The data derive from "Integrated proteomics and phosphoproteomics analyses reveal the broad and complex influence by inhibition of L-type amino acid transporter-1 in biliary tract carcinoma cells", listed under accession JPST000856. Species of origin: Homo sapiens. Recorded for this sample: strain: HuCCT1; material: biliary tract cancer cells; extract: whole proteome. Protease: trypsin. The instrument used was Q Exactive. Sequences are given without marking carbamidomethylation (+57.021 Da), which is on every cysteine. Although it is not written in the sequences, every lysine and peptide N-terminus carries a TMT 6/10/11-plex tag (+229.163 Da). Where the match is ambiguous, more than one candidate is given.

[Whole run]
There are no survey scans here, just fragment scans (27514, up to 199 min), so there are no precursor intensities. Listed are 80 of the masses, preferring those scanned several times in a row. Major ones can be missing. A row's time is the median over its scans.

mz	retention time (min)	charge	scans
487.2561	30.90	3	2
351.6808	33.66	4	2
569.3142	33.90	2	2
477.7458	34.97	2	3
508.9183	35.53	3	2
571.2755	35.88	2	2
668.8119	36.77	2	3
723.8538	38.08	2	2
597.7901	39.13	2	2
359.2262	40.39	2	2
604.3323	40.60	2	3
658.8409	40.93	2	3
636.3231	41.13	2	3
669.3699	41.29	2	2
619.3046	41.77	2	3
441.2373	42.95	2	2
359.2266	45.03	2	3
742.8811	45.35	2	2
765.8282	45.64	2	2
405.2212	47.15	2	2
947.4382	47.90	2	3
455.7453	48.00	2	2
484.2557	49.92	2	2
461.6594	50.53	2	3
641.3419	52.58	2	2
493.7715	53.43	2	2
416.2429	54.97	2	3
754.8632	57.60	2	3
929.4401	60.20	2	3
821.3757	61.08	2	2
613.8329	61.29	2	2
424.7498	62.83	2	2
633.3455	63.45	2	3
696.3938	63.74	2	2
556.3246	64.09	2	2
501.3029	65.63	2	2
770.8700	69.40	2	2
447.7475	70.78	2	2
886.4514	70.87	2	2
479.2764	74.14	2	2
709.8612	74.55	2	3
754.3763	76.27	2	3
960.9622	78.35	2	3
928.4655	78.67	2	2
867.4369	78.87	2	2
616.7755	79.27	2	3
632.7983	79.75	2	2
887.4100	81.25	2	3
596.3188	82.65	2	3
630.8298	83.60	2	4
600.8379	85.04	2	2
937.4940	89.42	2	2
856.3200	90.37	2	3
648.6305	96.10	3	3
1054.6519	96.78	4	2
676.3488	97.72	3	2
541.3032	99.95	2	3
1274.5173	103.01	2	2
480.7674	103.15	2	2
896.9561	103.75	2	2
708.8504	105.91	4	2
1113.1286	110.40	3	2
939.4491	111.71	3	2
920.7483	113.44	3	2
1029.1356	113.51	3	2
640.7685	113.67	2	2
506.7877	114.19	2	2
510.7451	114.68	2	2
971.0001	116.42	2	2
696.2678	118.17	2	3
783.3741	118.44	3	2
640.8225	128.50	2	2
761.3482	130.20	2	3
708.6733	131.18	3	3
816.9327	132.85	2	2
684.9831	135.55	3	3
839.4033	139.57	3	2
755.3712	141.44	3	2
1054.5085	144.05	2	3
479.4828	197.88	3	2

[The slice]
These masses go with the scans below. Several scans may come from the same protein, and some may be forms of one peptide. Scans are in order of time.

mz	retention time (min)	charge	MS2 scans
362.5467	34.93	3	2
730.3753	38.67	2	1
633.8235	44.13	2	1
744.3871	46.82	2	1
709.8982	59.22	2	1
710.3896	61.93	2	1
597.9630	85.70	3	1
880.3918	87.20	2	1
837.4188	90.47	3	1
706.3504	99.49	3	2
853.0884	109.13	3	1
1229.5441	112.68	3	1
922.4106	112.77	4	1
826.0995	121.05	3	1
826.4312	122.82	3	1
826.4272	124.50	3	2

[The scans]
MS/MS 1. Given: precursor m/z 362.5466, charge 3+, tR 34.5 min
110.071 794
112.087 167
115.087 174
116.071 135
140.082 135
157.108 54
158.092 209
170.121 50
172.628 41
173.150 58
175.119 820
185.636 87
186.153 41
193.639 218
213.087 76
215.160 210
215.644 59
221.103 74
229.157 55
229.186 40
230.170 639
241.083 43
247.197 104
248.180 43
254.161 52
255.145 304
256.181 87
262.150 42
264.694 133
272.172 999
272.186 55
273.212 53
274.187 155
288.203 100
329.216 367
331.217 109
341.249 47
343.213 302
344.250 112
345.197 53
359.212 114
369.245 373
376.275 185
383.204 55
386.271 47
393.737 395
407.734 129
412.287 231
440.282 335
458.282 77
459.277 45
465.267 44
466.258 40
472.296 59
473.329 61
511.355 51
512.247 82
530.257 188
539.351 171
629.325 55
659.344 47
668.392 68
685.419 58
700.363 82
Peaks accounted for:
- 175.119: y1
- 272.172: y2
- 530.257: y4
- 629.325: y5
- 700.363: y6
- 386.271: b1
- 193.639: b1++
- 229.157: b2++
- 685.419: b4
- 343.213: b4++
- 407.734: b5++
- 157.108: y1-H2O
- 158.092: y1-NH3
- 254.161: y2-H2O
- 255.145: y2-NH3
- 383.204: y3-H2O
- 512.247: y4-H2O
- 440.282: b2-NH3
- 539.351: b3-NH3
- 668.392: b4-NH3
- 112.087: Imm-R-NH3
- 230.170: cleaved tag
ID: RAVEEPR (prob. 99%)

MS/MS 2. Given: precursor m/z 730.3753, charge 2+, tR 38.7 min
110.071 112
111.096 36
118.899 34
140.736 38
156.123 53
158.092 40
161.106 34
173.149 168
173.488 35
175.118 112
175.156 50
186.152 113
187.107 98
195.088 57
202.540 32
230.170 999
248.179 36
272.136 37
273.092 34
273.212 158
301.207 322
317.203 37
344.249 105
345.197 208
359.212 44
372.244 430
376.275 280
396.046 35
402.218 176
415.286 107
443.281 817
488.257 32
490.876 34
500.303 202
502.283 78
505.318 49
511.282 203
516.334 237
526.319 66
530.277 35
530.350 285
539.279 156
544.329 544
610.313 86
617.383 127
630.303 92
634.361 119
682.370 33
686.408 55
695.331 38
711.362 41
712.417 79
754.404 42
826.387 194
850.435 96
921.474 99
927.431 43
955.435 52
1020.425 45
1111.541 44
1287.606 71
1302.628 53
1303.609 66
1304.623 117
Peaks accounted for:
- 376.275: y1
- 505.318: y2
- 634.361: y3
- 850.435: y5
- 921.474: y6
- 345.197: b1
- 402.218: b2
- 539.279: b3
- 610.313: b4
- 711.362: b5
- 826.387: b6
- 955.435: b7
- 317.203: a1
- 511.282: a3
- 927.431: a7
- 110.071: Imm-H
- 230.170: cleaved tag
ID: DGHATDEEK (prob. 99%)

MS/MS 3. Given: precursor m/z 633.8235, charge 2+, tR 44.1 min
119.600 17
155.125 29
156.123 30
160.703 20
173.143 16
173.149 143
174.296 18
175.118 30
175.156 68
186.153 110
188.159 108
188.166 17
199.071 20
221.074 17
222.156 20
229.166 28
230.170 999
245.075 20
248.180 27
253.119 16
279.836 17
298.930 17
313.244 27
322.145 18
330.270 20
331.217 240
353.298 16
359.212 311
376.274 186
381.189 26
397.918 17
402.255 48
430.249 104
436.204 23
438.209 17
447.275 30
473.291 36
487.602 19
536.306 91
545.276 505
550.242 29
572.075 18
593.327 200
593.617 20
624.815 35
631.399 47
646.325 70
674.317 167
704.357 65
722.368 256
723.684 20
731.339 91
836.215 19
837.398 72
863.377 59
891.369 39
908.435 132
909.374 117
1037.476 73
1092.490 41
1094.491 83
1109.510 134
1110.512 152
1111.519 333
Peaks accounted for:
- 376.274: y1
- 536.306: y2
- 593.327: y3
- 722.368: y4
- 837.398: y5
- 908.435: y6
- 359.212: b1
- 430.249: b2
- 545.276: b3
- 674.317: b4
- 731.339: b5
- 891.369: b6
- 704.357: y4-H2O
- 331.217: a1
- 402.255: a2
- 646.325: a4
- 863.377: a6
- 624.815: precursor-H2O++
- 245.075: internal DE
- 230.170: cleaved tag
ID: EADEGCK (prob. 99%)

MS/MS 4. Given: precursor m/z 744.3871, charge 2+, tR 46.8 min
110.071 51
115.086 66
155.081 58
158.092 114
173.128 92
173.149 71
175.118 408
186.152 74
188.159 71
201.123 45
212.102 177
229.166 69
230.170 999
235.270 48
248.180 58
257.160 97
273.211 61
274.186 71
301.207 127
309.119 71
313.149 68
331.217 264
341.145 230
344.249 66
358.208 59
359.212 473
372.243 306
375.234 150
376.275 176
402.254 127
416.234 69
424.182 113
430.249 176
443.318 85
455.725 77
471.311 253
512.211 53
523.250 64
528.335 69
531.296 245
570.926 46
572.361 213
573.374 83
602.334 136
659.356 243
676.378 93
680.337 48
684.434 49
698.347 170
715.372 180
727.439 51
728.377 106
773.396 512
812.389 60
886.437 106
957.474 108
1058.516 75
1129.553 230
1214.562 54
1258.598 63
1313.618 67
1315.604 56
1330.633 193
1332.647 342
Peaks accounted for:
- 175.118: y1
- 274.186: y2
- 375.234: y3
- 715.372: y7
- 886.437: y9
- 957.474: y10
- 1058.516: y11
- 1129.553: y12
- 359.212: b1
- 430.249: b2
- 531.296: b3
- 602.334: b4
- 659.356: b5
- 773.396: b6
- 158.092: y1-NH3
- 257.160: y2-NH3
- 358.208: y3-NH3
- 698.347: y7-NH3
- 812.389: y8-NH3
- 331.217: a1
- 402.254: a2
- 155.081: internal PG
- 173.128: internal TV-CO
- 201.123: internal TV
- 212.102: internal NP
- 341.145: internal PGGQ[+0.9840]
- 230.170: cleaved tag
ID: EATAGNPGGQ[+0.9840]TVR (prob. 95%)

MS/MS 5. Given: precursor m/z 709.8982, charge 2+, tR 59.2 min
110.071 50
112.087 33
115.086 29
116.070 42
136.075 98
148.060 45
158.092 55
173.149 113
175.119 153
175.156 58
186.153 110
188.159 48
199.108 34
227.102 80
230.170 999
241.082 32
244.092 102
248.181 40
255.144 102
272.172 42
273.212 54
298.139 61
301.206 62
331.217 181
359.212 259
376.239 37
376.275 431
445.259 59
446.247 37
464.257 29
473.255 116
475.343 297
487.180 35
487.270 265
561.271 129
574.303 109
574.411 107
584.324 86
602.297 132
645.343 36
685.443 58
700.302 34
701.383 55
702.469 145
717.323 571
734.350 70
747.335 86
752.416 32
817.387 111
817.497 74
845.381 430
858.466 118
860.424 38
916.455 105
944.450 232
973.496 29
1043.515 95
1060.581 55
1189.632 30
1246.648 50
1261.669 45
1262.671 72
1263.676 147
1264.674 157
Peaks accounted for:
- 376.275: y1
- 475.343: y2
- 574.411: y3
- 702.469: y4
- 817.497: y5
- 1060.581: y7
- 359.212: b1
- 473.255: b2
- 602.297: b3
- 717.323: b4
- 845.381: b5
- 944.450: b6
- 1043.515: b7
- 685.443: y4-NH3
- 700.302: b4-NH3
- 331.217: a1
- 445.259: a2
- 574.303: a3
- 817.387: a5
- 916.455: a6
- 701.383: precursor-NH3++
- 244.092: internal NE
- 487.180: internal NEDQ
- 230.170: cleaved tag
ID: ENEDQVVK (prob. 99%)

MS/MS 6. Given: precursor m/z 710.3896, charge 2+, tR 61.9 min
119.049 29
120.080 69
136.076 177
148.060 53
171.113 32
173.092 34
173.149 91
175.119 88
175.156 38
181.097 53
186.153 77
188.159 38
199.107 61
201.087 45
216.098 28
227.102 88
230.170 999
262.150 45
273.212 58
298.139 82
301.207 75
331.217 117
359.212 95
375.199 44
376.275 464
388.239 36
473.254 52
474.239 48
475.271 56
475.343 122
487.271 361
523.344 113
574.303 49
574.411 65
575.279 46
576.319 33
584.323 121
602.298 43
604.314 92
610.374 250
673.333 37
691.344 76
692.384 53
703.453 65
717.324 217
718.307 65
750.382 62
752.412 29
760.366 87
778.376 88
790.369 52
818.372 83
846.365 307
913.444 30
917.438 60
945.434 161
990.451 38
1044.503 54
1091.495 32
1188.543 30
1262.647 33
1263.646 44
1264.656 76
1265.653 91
Relative to scan 5, the neutral mass is about 0.98 Da heavier. The peaks in common include scan 5's b1, b2, b3, b4, y1, y2 and y3. Moved by the same mass: that scan's b5 to 846.365, b6 to 945.434, b7 to 1044.503, y4 to 703.453.
Peaks accounted for:
- 376.275: y1
- 475.343: y2
- 574.411: y3
- 703.453: y4
- 359.212: b1
- 473.254: b2
- 602.298: b3
- 717.324: b4
- 846.365: b5
- 945.434: b6
- 1044.503: b7
- 331.217: a1
- 574.303: a3
- 818.372: a5
- 917.438: a6
- 230.170: cleaved tag
ID: ENEDQ[+0.9840]VVK (prob. 99%)

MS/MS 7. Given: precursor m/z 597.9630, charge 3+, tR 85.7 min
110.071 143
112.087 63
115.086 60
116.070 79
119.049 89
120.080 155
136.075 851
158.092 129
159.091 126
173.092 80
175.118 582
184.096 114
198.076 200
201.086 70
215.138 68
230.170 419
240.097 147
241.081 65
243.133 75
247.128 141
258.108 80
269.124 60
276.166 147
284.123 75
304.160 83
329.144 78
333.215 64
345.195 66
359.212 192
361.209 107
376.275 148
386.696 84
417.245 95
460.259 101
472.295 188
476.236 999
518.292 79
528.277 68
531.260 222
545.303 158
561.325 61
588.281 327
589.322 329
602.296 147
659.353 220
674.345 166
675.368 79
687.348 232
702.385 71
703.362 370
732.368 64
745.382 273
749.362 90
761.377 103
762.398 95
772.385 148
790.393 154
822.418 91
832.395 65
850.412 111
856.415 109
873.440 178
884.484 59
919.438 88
Peaks accounted for:
- 175.118: y1
- 304.160: y2
- 417.245: y3
- 545.303: y4
- 674.345: y5
- 745.382: y6
- 873.440: y7
- 361.209: b1
- 476.236: b2
- 589.322: b3
- 703.362: b4
- 790.393: b5
- 919.438: b6
- 158.092: y1-NH3
- 528.277: y4-NH3
- 856.415: y7-NH3
- 772.385: b5-H2O
- 333.215: a1
- 561.325: a3
- 675.368: a4
- 762.398: a5
- 173.092: internal AE-CO
- 201.086: internal AE
- 215.138: internal LE-CO
- 240.097: internal EQ-H2O
- 243.133: internal LE
- 258.108: internal EQ
- 329.144: internal EQA
- 112.087: Imm-R-NH3
- 230.170: cleaved tag
ID: MDLNSEQAEQLER (prob. 99%)

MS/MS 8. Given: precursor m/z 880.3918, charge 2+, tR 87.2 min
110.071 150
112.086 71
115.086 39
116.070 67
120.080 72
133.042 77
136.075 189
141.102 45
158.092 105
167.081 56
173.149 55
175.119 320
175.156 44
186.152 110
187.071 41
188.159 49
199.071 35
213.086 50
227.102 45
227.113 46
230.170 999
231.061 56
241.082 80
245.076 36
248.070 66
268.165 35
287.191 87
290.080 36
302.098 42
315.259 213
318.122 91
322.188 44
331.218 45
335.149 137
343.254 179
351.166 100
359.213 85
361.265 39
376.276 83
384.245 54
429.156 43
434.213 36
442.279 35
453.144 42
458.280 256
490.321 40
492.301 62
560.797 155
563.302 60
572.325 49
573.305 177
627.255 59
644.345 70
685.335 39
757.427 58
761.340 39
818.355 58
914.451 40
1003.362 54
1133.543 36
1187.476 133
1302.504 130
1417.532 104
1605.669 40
Peaks accounted for:
- 175.119: y1
- 335.149: y2
- 627.255: y4
- 1003.362: y7
- 1187.476: y9
- 1302.504: y10
- 1417.532: y11
- 343.254: b1
- 458.280: b2
- 573.305: b3
- 644.345: b4
- 757.427: b5
- 158.092: y1-NH3
- 318.122: y2-NH3
- 315.259: a1
- 302.098: internal N[+0.9840]DA
- 453.144: internal CEY
- 112.086: Imm-R-NH3
- 133.042: Imm-C(cam)
- 136.075: Imm-Y
- 230.170: cleaved tag
ID: IN[+0.9840]DALSCEYECR (prob. 99%)

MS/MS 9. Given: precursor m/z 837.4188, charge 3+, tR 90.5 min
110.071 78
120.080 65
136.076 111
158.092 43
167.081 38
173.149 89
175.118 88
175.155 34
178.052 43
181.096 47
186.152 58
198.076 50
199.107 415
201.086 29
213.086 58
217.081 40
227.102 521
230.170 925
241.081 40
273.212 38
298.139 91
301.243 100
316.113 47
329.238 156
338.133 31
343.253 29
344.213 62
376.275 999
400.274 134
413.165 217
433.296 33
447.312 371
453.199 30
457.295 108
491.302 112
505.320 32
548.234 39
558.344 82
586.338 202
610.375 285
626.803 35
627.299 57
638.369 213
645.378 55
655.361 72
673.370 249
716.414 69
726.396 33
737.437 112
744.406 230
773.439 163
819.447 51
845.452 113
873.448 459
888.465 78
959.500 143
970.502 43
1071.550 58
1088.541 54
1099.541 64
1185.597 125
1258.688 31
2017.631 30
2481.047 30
Peaks accounted for:
- 376.275: y1
- 447.312: y2
- 610.375: y3
- 773.439: y4
- 888.465: y5
- 959.500: y6
- 1088.541: y7
- 1185.597: y8
- 329.238: b1
- 400.274: b2
- 457.295: b3
- 586.338: b4
- 673.370: b5
- 744.406: b6
- 873.448: b7
- 970.502: b8
- 1099.541: b9
- 655.361: b5-H2O
- 726.396: b6-H2O
- 301.243: a1
- 558.344: a4
- 645.378: a5
- 716.414: a6
- 845.452: a7
- 1071.550: a9
- 199.107: internal EP-CO
- 201.086: internal AE
- 217.081: internal ES
- 227.102: internal EP
- 298.139: internal AEP
- 316.113: internal EAD
- 413.165: internal PEAD
- 453.199: internal EPEP
- 136.076: Imm-Y
- 230.170: cleaved tag
ID: VAGESAEPEPEPEADYYAK (prob. 99%)

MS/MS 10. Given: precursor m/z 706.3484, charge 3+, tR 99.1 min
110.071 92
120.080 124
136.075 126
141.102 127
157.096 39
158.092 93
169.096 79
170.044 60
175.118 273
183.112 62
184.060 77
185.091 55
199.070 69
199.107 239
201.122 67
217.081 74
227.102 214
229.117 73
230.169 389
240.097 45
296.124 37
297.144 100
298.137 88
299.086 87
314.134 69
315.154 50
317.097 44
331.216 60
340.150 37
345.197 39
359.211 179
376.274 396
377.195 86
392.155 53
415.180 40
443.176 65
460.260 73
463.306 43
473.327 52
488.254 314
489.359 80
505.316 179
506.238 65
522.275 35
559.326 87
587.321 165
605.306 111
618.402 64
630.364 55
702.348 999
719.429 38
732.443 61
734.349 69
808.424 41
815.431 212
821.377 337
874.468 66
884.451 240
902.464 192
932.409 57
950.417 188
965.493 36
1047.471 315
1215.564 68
Peaks accounted for:
- 175.118: y1
- 377.195: y3
- 506.238: y4
- 605.306: y5
- 734.349: y6
- 821.377: y7
- 950.417: y8
- 1047.471: y9
- 1215.564: y11
- 359.211: b1
- 488.254: b2
- 587.321: b3
- 702.348: b4
- 815.431: b5
- 902.464: b6
- 158.092: y1-NH3
- 932.409: y8-H2O
- 884.451: b6-H2O
- 331.216: a1
- 460.260: a2
- 559.326: a3
- 874.468: a6
- 141.102: internal PA-CO
- 157.096: internal SP-CO
- 169.096: internal PA
- 183.112: internal LS-H2O
- 185.091: internal SP
- 199.070: internal ES-H2O
- 199.107: internal PE-CO
- 201.122: internal LS
- 217.081: internal ES
- 227.102: internal PE
- 229.117: internal EV
- 296.124: internal PES-H2O
- 298.137: internal APE
- 314.134: internal PES
- 443.176: internal PESE
- 230.169: cleaved tag
ID: EEVDLSPAPESEVEAMR (prob. 99%)

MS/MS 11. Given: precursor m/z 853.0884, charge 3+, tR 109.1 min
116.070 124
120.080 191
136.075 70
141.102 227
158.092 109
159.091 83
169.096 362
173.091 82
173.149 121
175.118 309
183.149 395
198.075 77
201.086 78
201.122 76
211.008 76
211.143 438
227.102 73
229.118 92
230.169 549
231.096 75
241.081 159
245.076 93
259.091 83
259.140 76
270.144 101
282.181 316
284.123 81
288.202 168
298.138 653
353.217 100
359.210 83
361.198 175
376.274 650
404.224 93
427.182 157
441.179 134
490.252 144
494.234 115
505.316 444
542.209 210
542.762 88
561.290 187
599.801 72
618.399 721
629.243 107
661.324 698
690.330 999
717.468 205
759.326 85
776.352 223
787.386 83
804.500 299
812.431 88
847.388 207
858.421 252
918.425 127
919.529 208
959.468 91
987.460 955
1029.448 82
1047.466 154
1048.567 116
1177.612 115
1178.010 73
Peaks accounted for:
- 175.118: y1
- 404.224: y3
- 661.324: y6
- 776.352: y7
- 847.388: y8
- 918.425: y9
- 1047.466: y10
- 490.252: b2
- 561.290: b3
- 690.330: b4
- 787.386: b5
- 858.421: b6
- 987.460: b7
- 158.092: y1-NH3
- 259.140: y2-NH3
- 759.326: y7-NH3
- 1029.448: y10-H2O
- 959.468: a7
- 282.181: internal PLA
- 298.138: internal AEP
- 353.217: internal PLAA
- 427.182: internal EAEP
- 230.169: cleaved tag
ID: MEAEPAEPLAAAVEAAN[+0.9840]GAEQTR picked at isotope +1 (prob. 90%)

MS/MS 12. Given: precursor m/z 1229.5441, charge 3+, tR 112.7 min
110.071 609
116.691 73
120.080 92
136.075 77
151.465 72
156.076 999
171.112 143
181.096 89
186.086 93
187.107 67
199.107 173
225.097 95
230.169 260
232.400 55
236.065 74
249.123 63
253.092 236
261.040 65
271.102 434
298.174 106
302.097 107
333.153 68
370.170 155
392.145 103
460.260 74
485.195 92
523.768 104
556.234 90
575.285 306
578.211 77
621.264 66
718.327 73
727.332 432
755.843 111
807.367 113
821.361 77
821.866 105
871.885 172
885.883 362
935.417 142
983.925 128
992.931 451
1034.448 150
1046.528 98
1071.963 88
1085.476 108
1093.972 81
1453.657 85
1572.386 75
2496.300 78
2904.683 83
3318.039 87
Peaks accounted for:
- 156.076: y1
- 271.102: y2
- 370.170: y3
- 485.195: y4
- 556.234: y5
- 460.260: b2
- 575.285: b3
- 1046.528: b7
- 523.768: b7++
- 1453.657: b10
- 727.332: b10++
- 755.843: b11++
- 821.361: b12++
- 885.883: b13++
- 935.417: b14++
- 992.931: b15++
- 1093.972: b17++
- 253.092: y2-H2O
- 718.327: b10-H2O++
- 983.925: b15-H2O++
- 1034.448: b16-H2O++
- 171.112: internal VA
- 181.096: internal TP-H2O
- 186.086: internal GQ
- 199.107: internal TP
- 298.174: internal PTV
- 302.097: internal EDG
- 333.153: internal GQF
- 392.145: internal FED
- 110.071: Imm-H
- 120.080: Imm-F
- 136.075: Imm-Y
- 230.169: cleaved tag
- 821.866: b12++ M+1
ID: TEDSIRDYEDGMEVDTTPTVAGQFEDADVDH (prob. 99%)

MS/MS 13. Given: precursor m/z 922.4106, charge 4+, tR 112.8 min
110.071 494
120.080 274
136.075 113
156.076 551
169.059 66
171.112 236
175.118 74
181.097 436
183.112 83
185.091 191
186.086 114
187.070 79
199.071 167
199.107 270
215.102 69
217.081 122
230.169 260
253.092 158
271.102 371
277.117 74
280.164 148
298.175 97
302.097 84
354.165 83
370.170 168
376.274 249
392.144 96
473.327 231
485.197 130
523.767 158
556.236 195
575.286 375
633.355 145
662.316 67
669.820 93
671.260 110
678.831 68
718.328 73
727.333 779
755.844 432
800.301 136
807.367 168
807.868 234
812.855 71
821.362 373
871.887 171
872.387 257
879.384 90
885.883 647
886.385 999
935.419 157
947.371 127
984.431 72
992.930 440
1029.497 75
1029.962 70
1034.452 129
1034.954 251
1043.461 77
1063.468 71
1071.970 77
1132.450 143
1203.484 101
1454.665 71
The same neutral mass as scan 12, at another charge and at about the same time. Shared peaks include that scan's b13++, b14++, b15++, y1, y2, y3, y4 and y5.
Peaks accounted for:
- 156.076: y1
- 271.102: y2
- 370.170: y3
- 485.197: y4
- 556.236: y5
- 671.260: y6
- 800.301: y7
- 947.371: y8
- 1132.450: y10
- 1203.484: y11
- 575.286: b3
- 662.316: b4
- 523.767: b7++
- 669.820: b9++
- 727.333: b10++
- 755.844: b11++
- 821.362: b12++
- 885.883: b13++
- 935.419: b14++
- 992.930: b15++
- 1043.461: b16++
- 253.092: y2-H2O
- 1029.497: b7-NH3
- 718.328: b10-H2O++
- 812.855: b12-NH3++
- 1034.452: b16-H2O++
- 171.112: internal VA
- 181.097: internal TP-H2O
- 186.086: internal GQ
- 187.070: internal DA
- 199.071: internal DT-H2O
- 199.107: internal TP
- 215.102: internal VD
- 217.081: internal DT
- 277.117: internal FE
- 280.164: internal PTV-H2O
- 298.175: internal PTV
- 302.097: internal EDG
- 392.144: internal FED
- 110.071: Imm-H
- 120.080: Imm-F
- 136.075: Imm-Y
- 230.169: cleaved tag
- 886.385: b13++ M+1
- 1034.954: b16-H2O++ M+1
ID: TEDSIRDYEDGMEVDTTPTVAGQFEDADVDH (prob. 99%)

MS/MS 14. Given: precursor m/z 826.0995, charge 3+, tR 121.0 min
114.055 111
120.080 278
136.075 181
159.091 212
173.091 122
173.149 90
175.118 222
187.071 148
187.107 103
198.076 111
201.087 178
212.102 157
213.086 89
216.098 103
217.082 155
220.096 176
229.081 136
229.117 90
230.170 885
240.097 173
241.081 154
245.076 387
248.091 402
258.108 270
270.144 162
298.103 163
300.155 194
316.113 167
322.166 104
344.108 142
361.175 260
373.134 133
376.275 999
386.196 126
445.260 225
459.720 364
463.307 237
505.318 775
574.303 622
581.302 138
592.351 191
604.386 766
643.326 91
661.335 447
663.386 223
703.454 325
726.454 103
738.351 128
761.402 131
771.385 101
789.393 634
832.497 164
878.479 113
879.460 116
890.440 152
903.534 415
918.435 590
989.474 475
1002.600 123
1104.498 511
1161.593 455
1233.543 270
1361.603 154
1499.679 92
Peaks accounted for:
- 376.275: y1
- 505.318: y2
- 604.386: y3
- 703.454: y4
- 832.497: y5
- 903.534: y6
- 1002.600: y7
- 445.260: b2
- 574.303: b3
- 661.335: b4
- 789.393: b5
- 918.435: b6
- 989.474: b7
- 1104.498: b8
- 1233.543: b9
- 1361.603: b10
- 643.326: b4-H2O
- 771.385: b5-H2O
- 761.402: a5
- 890.440: a6
- 173.091: internal EA-CO
- 187.071: internal AD
- 201.087: internal EA
- 216.098: internal SQ
- 217.082: internal ES
- 229.117: internal EV
- 240.097: internal QE-H2O
- 245.076: internal DE
- 258.108: internal QE
- 298.103: internal EAD-H2O
- 300.155: internal VAE
- 316.113: internal EAD
- 373.134: internal DEQ
- 230.170: cleaved tag
ID: SQESQEADEQLVAEVVEK (prob. 99%)

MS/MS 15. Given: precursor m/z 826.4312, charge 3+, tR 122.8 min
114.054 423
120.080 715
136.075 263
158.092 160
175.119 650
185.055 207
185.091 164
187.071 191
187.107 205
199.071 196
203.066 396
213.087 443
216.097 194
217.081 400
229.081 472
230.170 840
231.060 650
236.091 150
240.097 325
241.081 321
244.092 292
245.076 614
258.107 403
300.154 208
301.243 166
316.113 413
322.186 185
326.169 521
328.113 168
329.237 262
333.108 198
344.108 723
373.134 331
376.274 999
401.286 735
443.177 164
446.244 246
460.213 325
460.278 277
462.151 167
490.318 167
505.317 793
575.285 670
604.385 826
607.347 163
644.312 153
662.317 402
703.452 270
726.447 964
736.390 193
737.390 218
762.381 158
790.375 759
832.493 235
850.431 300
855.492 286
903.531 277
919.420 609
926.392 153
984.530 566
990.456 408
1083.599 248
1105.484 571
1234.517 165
Relative to scan 14, this peptide measures about 1.00 Da heavier. The peaks in common include that scan's y1, y2, y3, y4, y5 and y6. Moved by the same mass: scan 14's b2 to 446.244, b3 to 575.285, b4 to 662.317, b5 to 790.375, b6 to 919.420.
Peaks accounted for:
- 376.274: y1
- 505.317: y2
- 604.385: y3
- 703.452: y4
- 832.493: y5
- 903.531: y6
- 446.244: b2
- 575.285: b3
- 662.317: b4
- 790.375: b5
- 919.420: b6
- 990.456: b7
- 1105.484: b8
- 1234.517: b9
- 644.312: b4-H2O
- 762.381: a5
- 300.154: internal VAE
- 316.113: internal EAD
- 373.134: internal DEQ
- 230.170: cleaved tag
ID: SQ[+0.9840]ESQEADEQLVAEVVEK (prob. 90%)

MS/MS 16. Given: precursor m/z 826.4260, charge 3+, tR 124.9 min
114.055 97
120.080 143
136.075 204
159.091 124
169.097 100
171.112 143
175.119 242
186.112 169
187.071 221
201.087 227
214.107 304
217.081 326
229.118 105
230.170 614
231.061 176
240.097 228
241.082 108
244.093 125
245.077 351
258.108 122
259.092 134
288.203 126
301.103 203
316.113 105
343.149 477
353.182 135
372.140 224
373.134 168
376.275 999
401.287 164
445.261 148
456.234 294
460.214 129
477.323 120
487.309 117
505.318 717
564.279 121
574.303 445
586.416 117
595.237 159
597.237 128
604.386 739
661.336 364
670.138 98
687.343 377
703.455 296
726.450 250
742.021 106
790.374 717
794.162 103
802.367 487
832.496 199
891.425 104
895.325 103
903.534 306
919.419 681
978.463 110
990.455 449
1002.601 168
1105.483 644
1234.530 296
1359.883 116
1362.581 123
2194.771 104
The same precursor as scan 15, but 2 min later. A modification may sit on another residue here, which would move the fragments between the two sites. The peaks in common include that scan's b8, b9, y1, y2, y3, y4, y5 and y6.
Peaks accounted for:
- 376.275: y1
- 505.318: y2
- 604.386: y3
- 703.455: y4
- 832.496: y5
- 903.534: y6
- 1002.601: y7
- 445.261: b2
- 574.303: b3
- 661.336: b4
- 790.374: b5
- 919.419: b6
- 990.455: b7
- 1105.483: b8
- 1234.530: b9
- 1362.581: b10
- 487.309: y2-H2O
- 891.425: a6
- 171.112: internal VA
- 187.071: internal AD
- 201.087: internal EA
- 217.081: internal ES
- 229.118: internal EV
- 240.097: internal QE-H2O
- 241.082: internal Q[+0.9840]E-H2O
- 245.077: internal DE
- 258.108: internal QE
- 259.092: internal Q[+0.9840]E
- 316.113: internal EAD
- 373.134: internal DEQ
- 230.170: cleaved tag
ID: SQESQ[+0.9840]EADEQLVAEVVEK (prob. 99%)

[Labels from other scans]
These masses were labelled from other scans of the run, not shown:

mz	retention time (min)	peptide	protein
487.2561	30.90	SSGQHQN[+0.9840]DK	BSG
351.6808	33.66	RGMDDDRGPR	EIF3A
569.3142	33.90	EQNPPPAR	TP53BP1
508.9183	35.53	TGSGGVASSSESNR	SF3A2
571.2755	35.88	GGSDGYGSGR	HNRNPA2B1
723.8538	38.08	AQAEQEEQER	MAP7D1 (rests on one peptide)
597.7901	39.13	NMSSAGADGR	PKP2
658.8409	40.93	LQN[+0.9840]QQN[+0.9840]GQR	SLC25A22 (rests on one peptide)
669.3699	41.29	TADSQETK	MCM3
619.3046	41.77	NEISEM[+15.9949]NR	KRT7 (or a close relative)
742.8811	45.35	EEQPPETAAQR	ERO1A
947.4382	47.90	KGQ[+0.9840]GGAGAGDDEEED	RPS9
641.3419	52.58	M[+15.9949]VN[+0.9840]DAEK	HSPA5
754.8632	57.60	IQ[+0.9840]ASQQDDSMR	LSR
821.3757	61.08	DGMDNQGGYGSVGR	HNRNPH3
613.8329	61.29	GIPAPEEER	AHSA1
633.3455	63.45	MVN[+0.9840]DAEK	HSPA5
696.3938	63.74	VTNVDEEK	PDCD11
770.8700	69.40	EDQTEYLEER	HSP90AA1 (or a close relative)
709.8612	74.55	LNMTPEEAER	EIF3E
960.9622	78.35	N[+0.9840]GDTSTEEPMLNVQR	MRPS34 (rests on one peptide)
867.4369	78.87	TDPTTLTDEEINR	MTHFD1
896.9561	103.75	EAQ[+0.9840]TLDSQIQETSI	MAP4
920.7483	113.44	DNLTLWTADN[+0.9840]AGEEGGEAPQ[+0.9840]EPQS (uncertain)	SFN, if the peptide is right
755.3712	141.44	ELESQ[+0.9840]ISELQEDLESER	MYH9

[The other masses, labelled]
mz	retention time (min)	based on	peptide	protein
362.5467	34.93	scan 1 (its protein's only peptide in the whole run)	RAVEEPR	GGT1 (or a close relative) (rests on one peptide)
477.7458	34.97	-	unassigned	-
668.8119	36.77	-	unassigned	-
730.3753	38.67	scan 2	DGHATDEEK	TACC1
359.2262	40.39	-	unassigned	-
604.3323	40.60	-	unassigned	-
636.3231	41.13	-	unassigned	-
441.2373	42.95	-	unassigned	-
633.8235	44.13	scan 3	EADEGCK	RPRD1B
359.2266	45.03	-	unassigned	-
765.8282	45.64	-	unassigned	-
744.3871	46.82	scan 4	EATAGNPGGQ[+0.9840]TVR	CAD
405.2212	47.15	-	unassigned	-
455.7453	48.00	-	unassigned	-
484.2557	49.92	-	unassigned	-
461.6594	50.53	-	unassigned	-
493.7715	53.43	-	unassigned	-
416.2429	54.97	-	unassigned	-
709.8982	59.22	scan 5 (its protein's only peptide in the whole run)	ENEDQVVK	ILVBL (rests on one peptide)
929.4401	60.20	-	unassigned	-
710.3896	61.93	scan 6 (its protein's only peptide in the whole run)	ENEDQ[+0.9840]VVK	ILVBL (rests on one peptide)
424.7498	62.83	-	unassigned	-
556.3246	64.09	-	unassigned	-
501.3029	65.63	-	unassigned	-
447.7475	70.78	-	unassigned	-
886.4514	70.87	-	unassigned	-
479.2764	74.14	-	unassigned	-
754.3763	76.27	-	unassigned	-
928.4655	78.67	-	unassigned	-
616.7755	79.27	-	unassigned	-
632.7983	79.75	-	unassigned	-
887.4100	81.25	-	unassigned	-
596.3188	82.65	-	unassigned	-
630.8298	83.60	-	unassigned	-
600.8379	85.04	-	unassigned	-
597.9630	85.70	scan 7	MDLNSEQAEQLER	FAM98B
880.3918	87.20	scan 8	IN[+0.9840]DALSCEYECR	FAM98B
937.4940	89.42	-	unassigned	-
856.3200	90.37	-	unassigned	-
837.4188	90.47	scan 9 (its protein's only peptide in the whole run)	VAGESAEPEPEPEADYYAK	TGFB1 (rests on one peptide)
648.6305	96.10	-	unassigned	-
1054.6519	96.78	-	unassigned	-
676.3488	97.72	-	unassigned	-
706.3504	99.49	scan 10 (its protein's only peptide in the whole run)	EEVDLSPAPESEVEAMR	AAR2 (rests on one peptide)
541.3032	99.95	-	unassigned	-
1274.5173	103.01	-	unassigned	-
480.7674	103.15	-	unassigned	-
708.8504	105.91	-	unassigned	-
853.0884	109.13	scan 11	MEAEPAEPLAAAVEAAN[+0.9840]GAEQTR picked at isotope +1	SMTN
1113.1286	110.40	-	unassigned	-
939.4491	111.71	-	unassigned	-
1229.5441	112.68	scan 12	TEDSIRDYEDGMEVDTTPTVAGQFEDADVDH	CLNS1A
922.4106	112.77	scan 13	TEDSIRDYEDGMEVDTTPTVAGQFEDADVDH	CLNS1A
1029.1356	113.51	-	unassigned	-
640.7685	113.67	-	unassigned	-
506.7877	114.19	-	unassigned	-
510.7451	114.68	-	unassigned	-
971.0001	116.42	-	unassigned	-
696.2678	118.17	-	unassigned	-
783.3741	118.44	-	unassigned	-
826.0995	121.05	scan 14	SQESQEADEQLVAEVVEK	TACC1
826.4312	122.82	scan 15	SQ[+0.9840]ESQEADEQLVAEVVEK	TACC1
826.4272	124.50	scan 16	SQESQ[+0.9840]EADEQLVAEVVEK	TACC1
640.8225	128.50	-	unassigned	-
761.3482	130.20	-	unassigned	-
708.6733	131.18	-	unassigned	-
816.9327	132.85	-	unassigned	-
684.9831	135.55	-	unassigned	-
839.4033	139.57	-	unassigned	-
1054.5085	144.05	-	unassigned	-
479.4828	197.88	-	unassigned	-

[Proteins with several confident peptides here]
- Scans 2, 14, 15 and 16: 2 peptides of Transforming acidic coiled-coil-containing protein 1 (TACC1, O75410). These scans cover residues 91-108 and 500-508 of its 805 residues.
- Scans 7 and 8: 2 peptides of Protein FAM98B (FAM98B, Q52LJ0). These scans cover residues 197-221 of its 433 residues.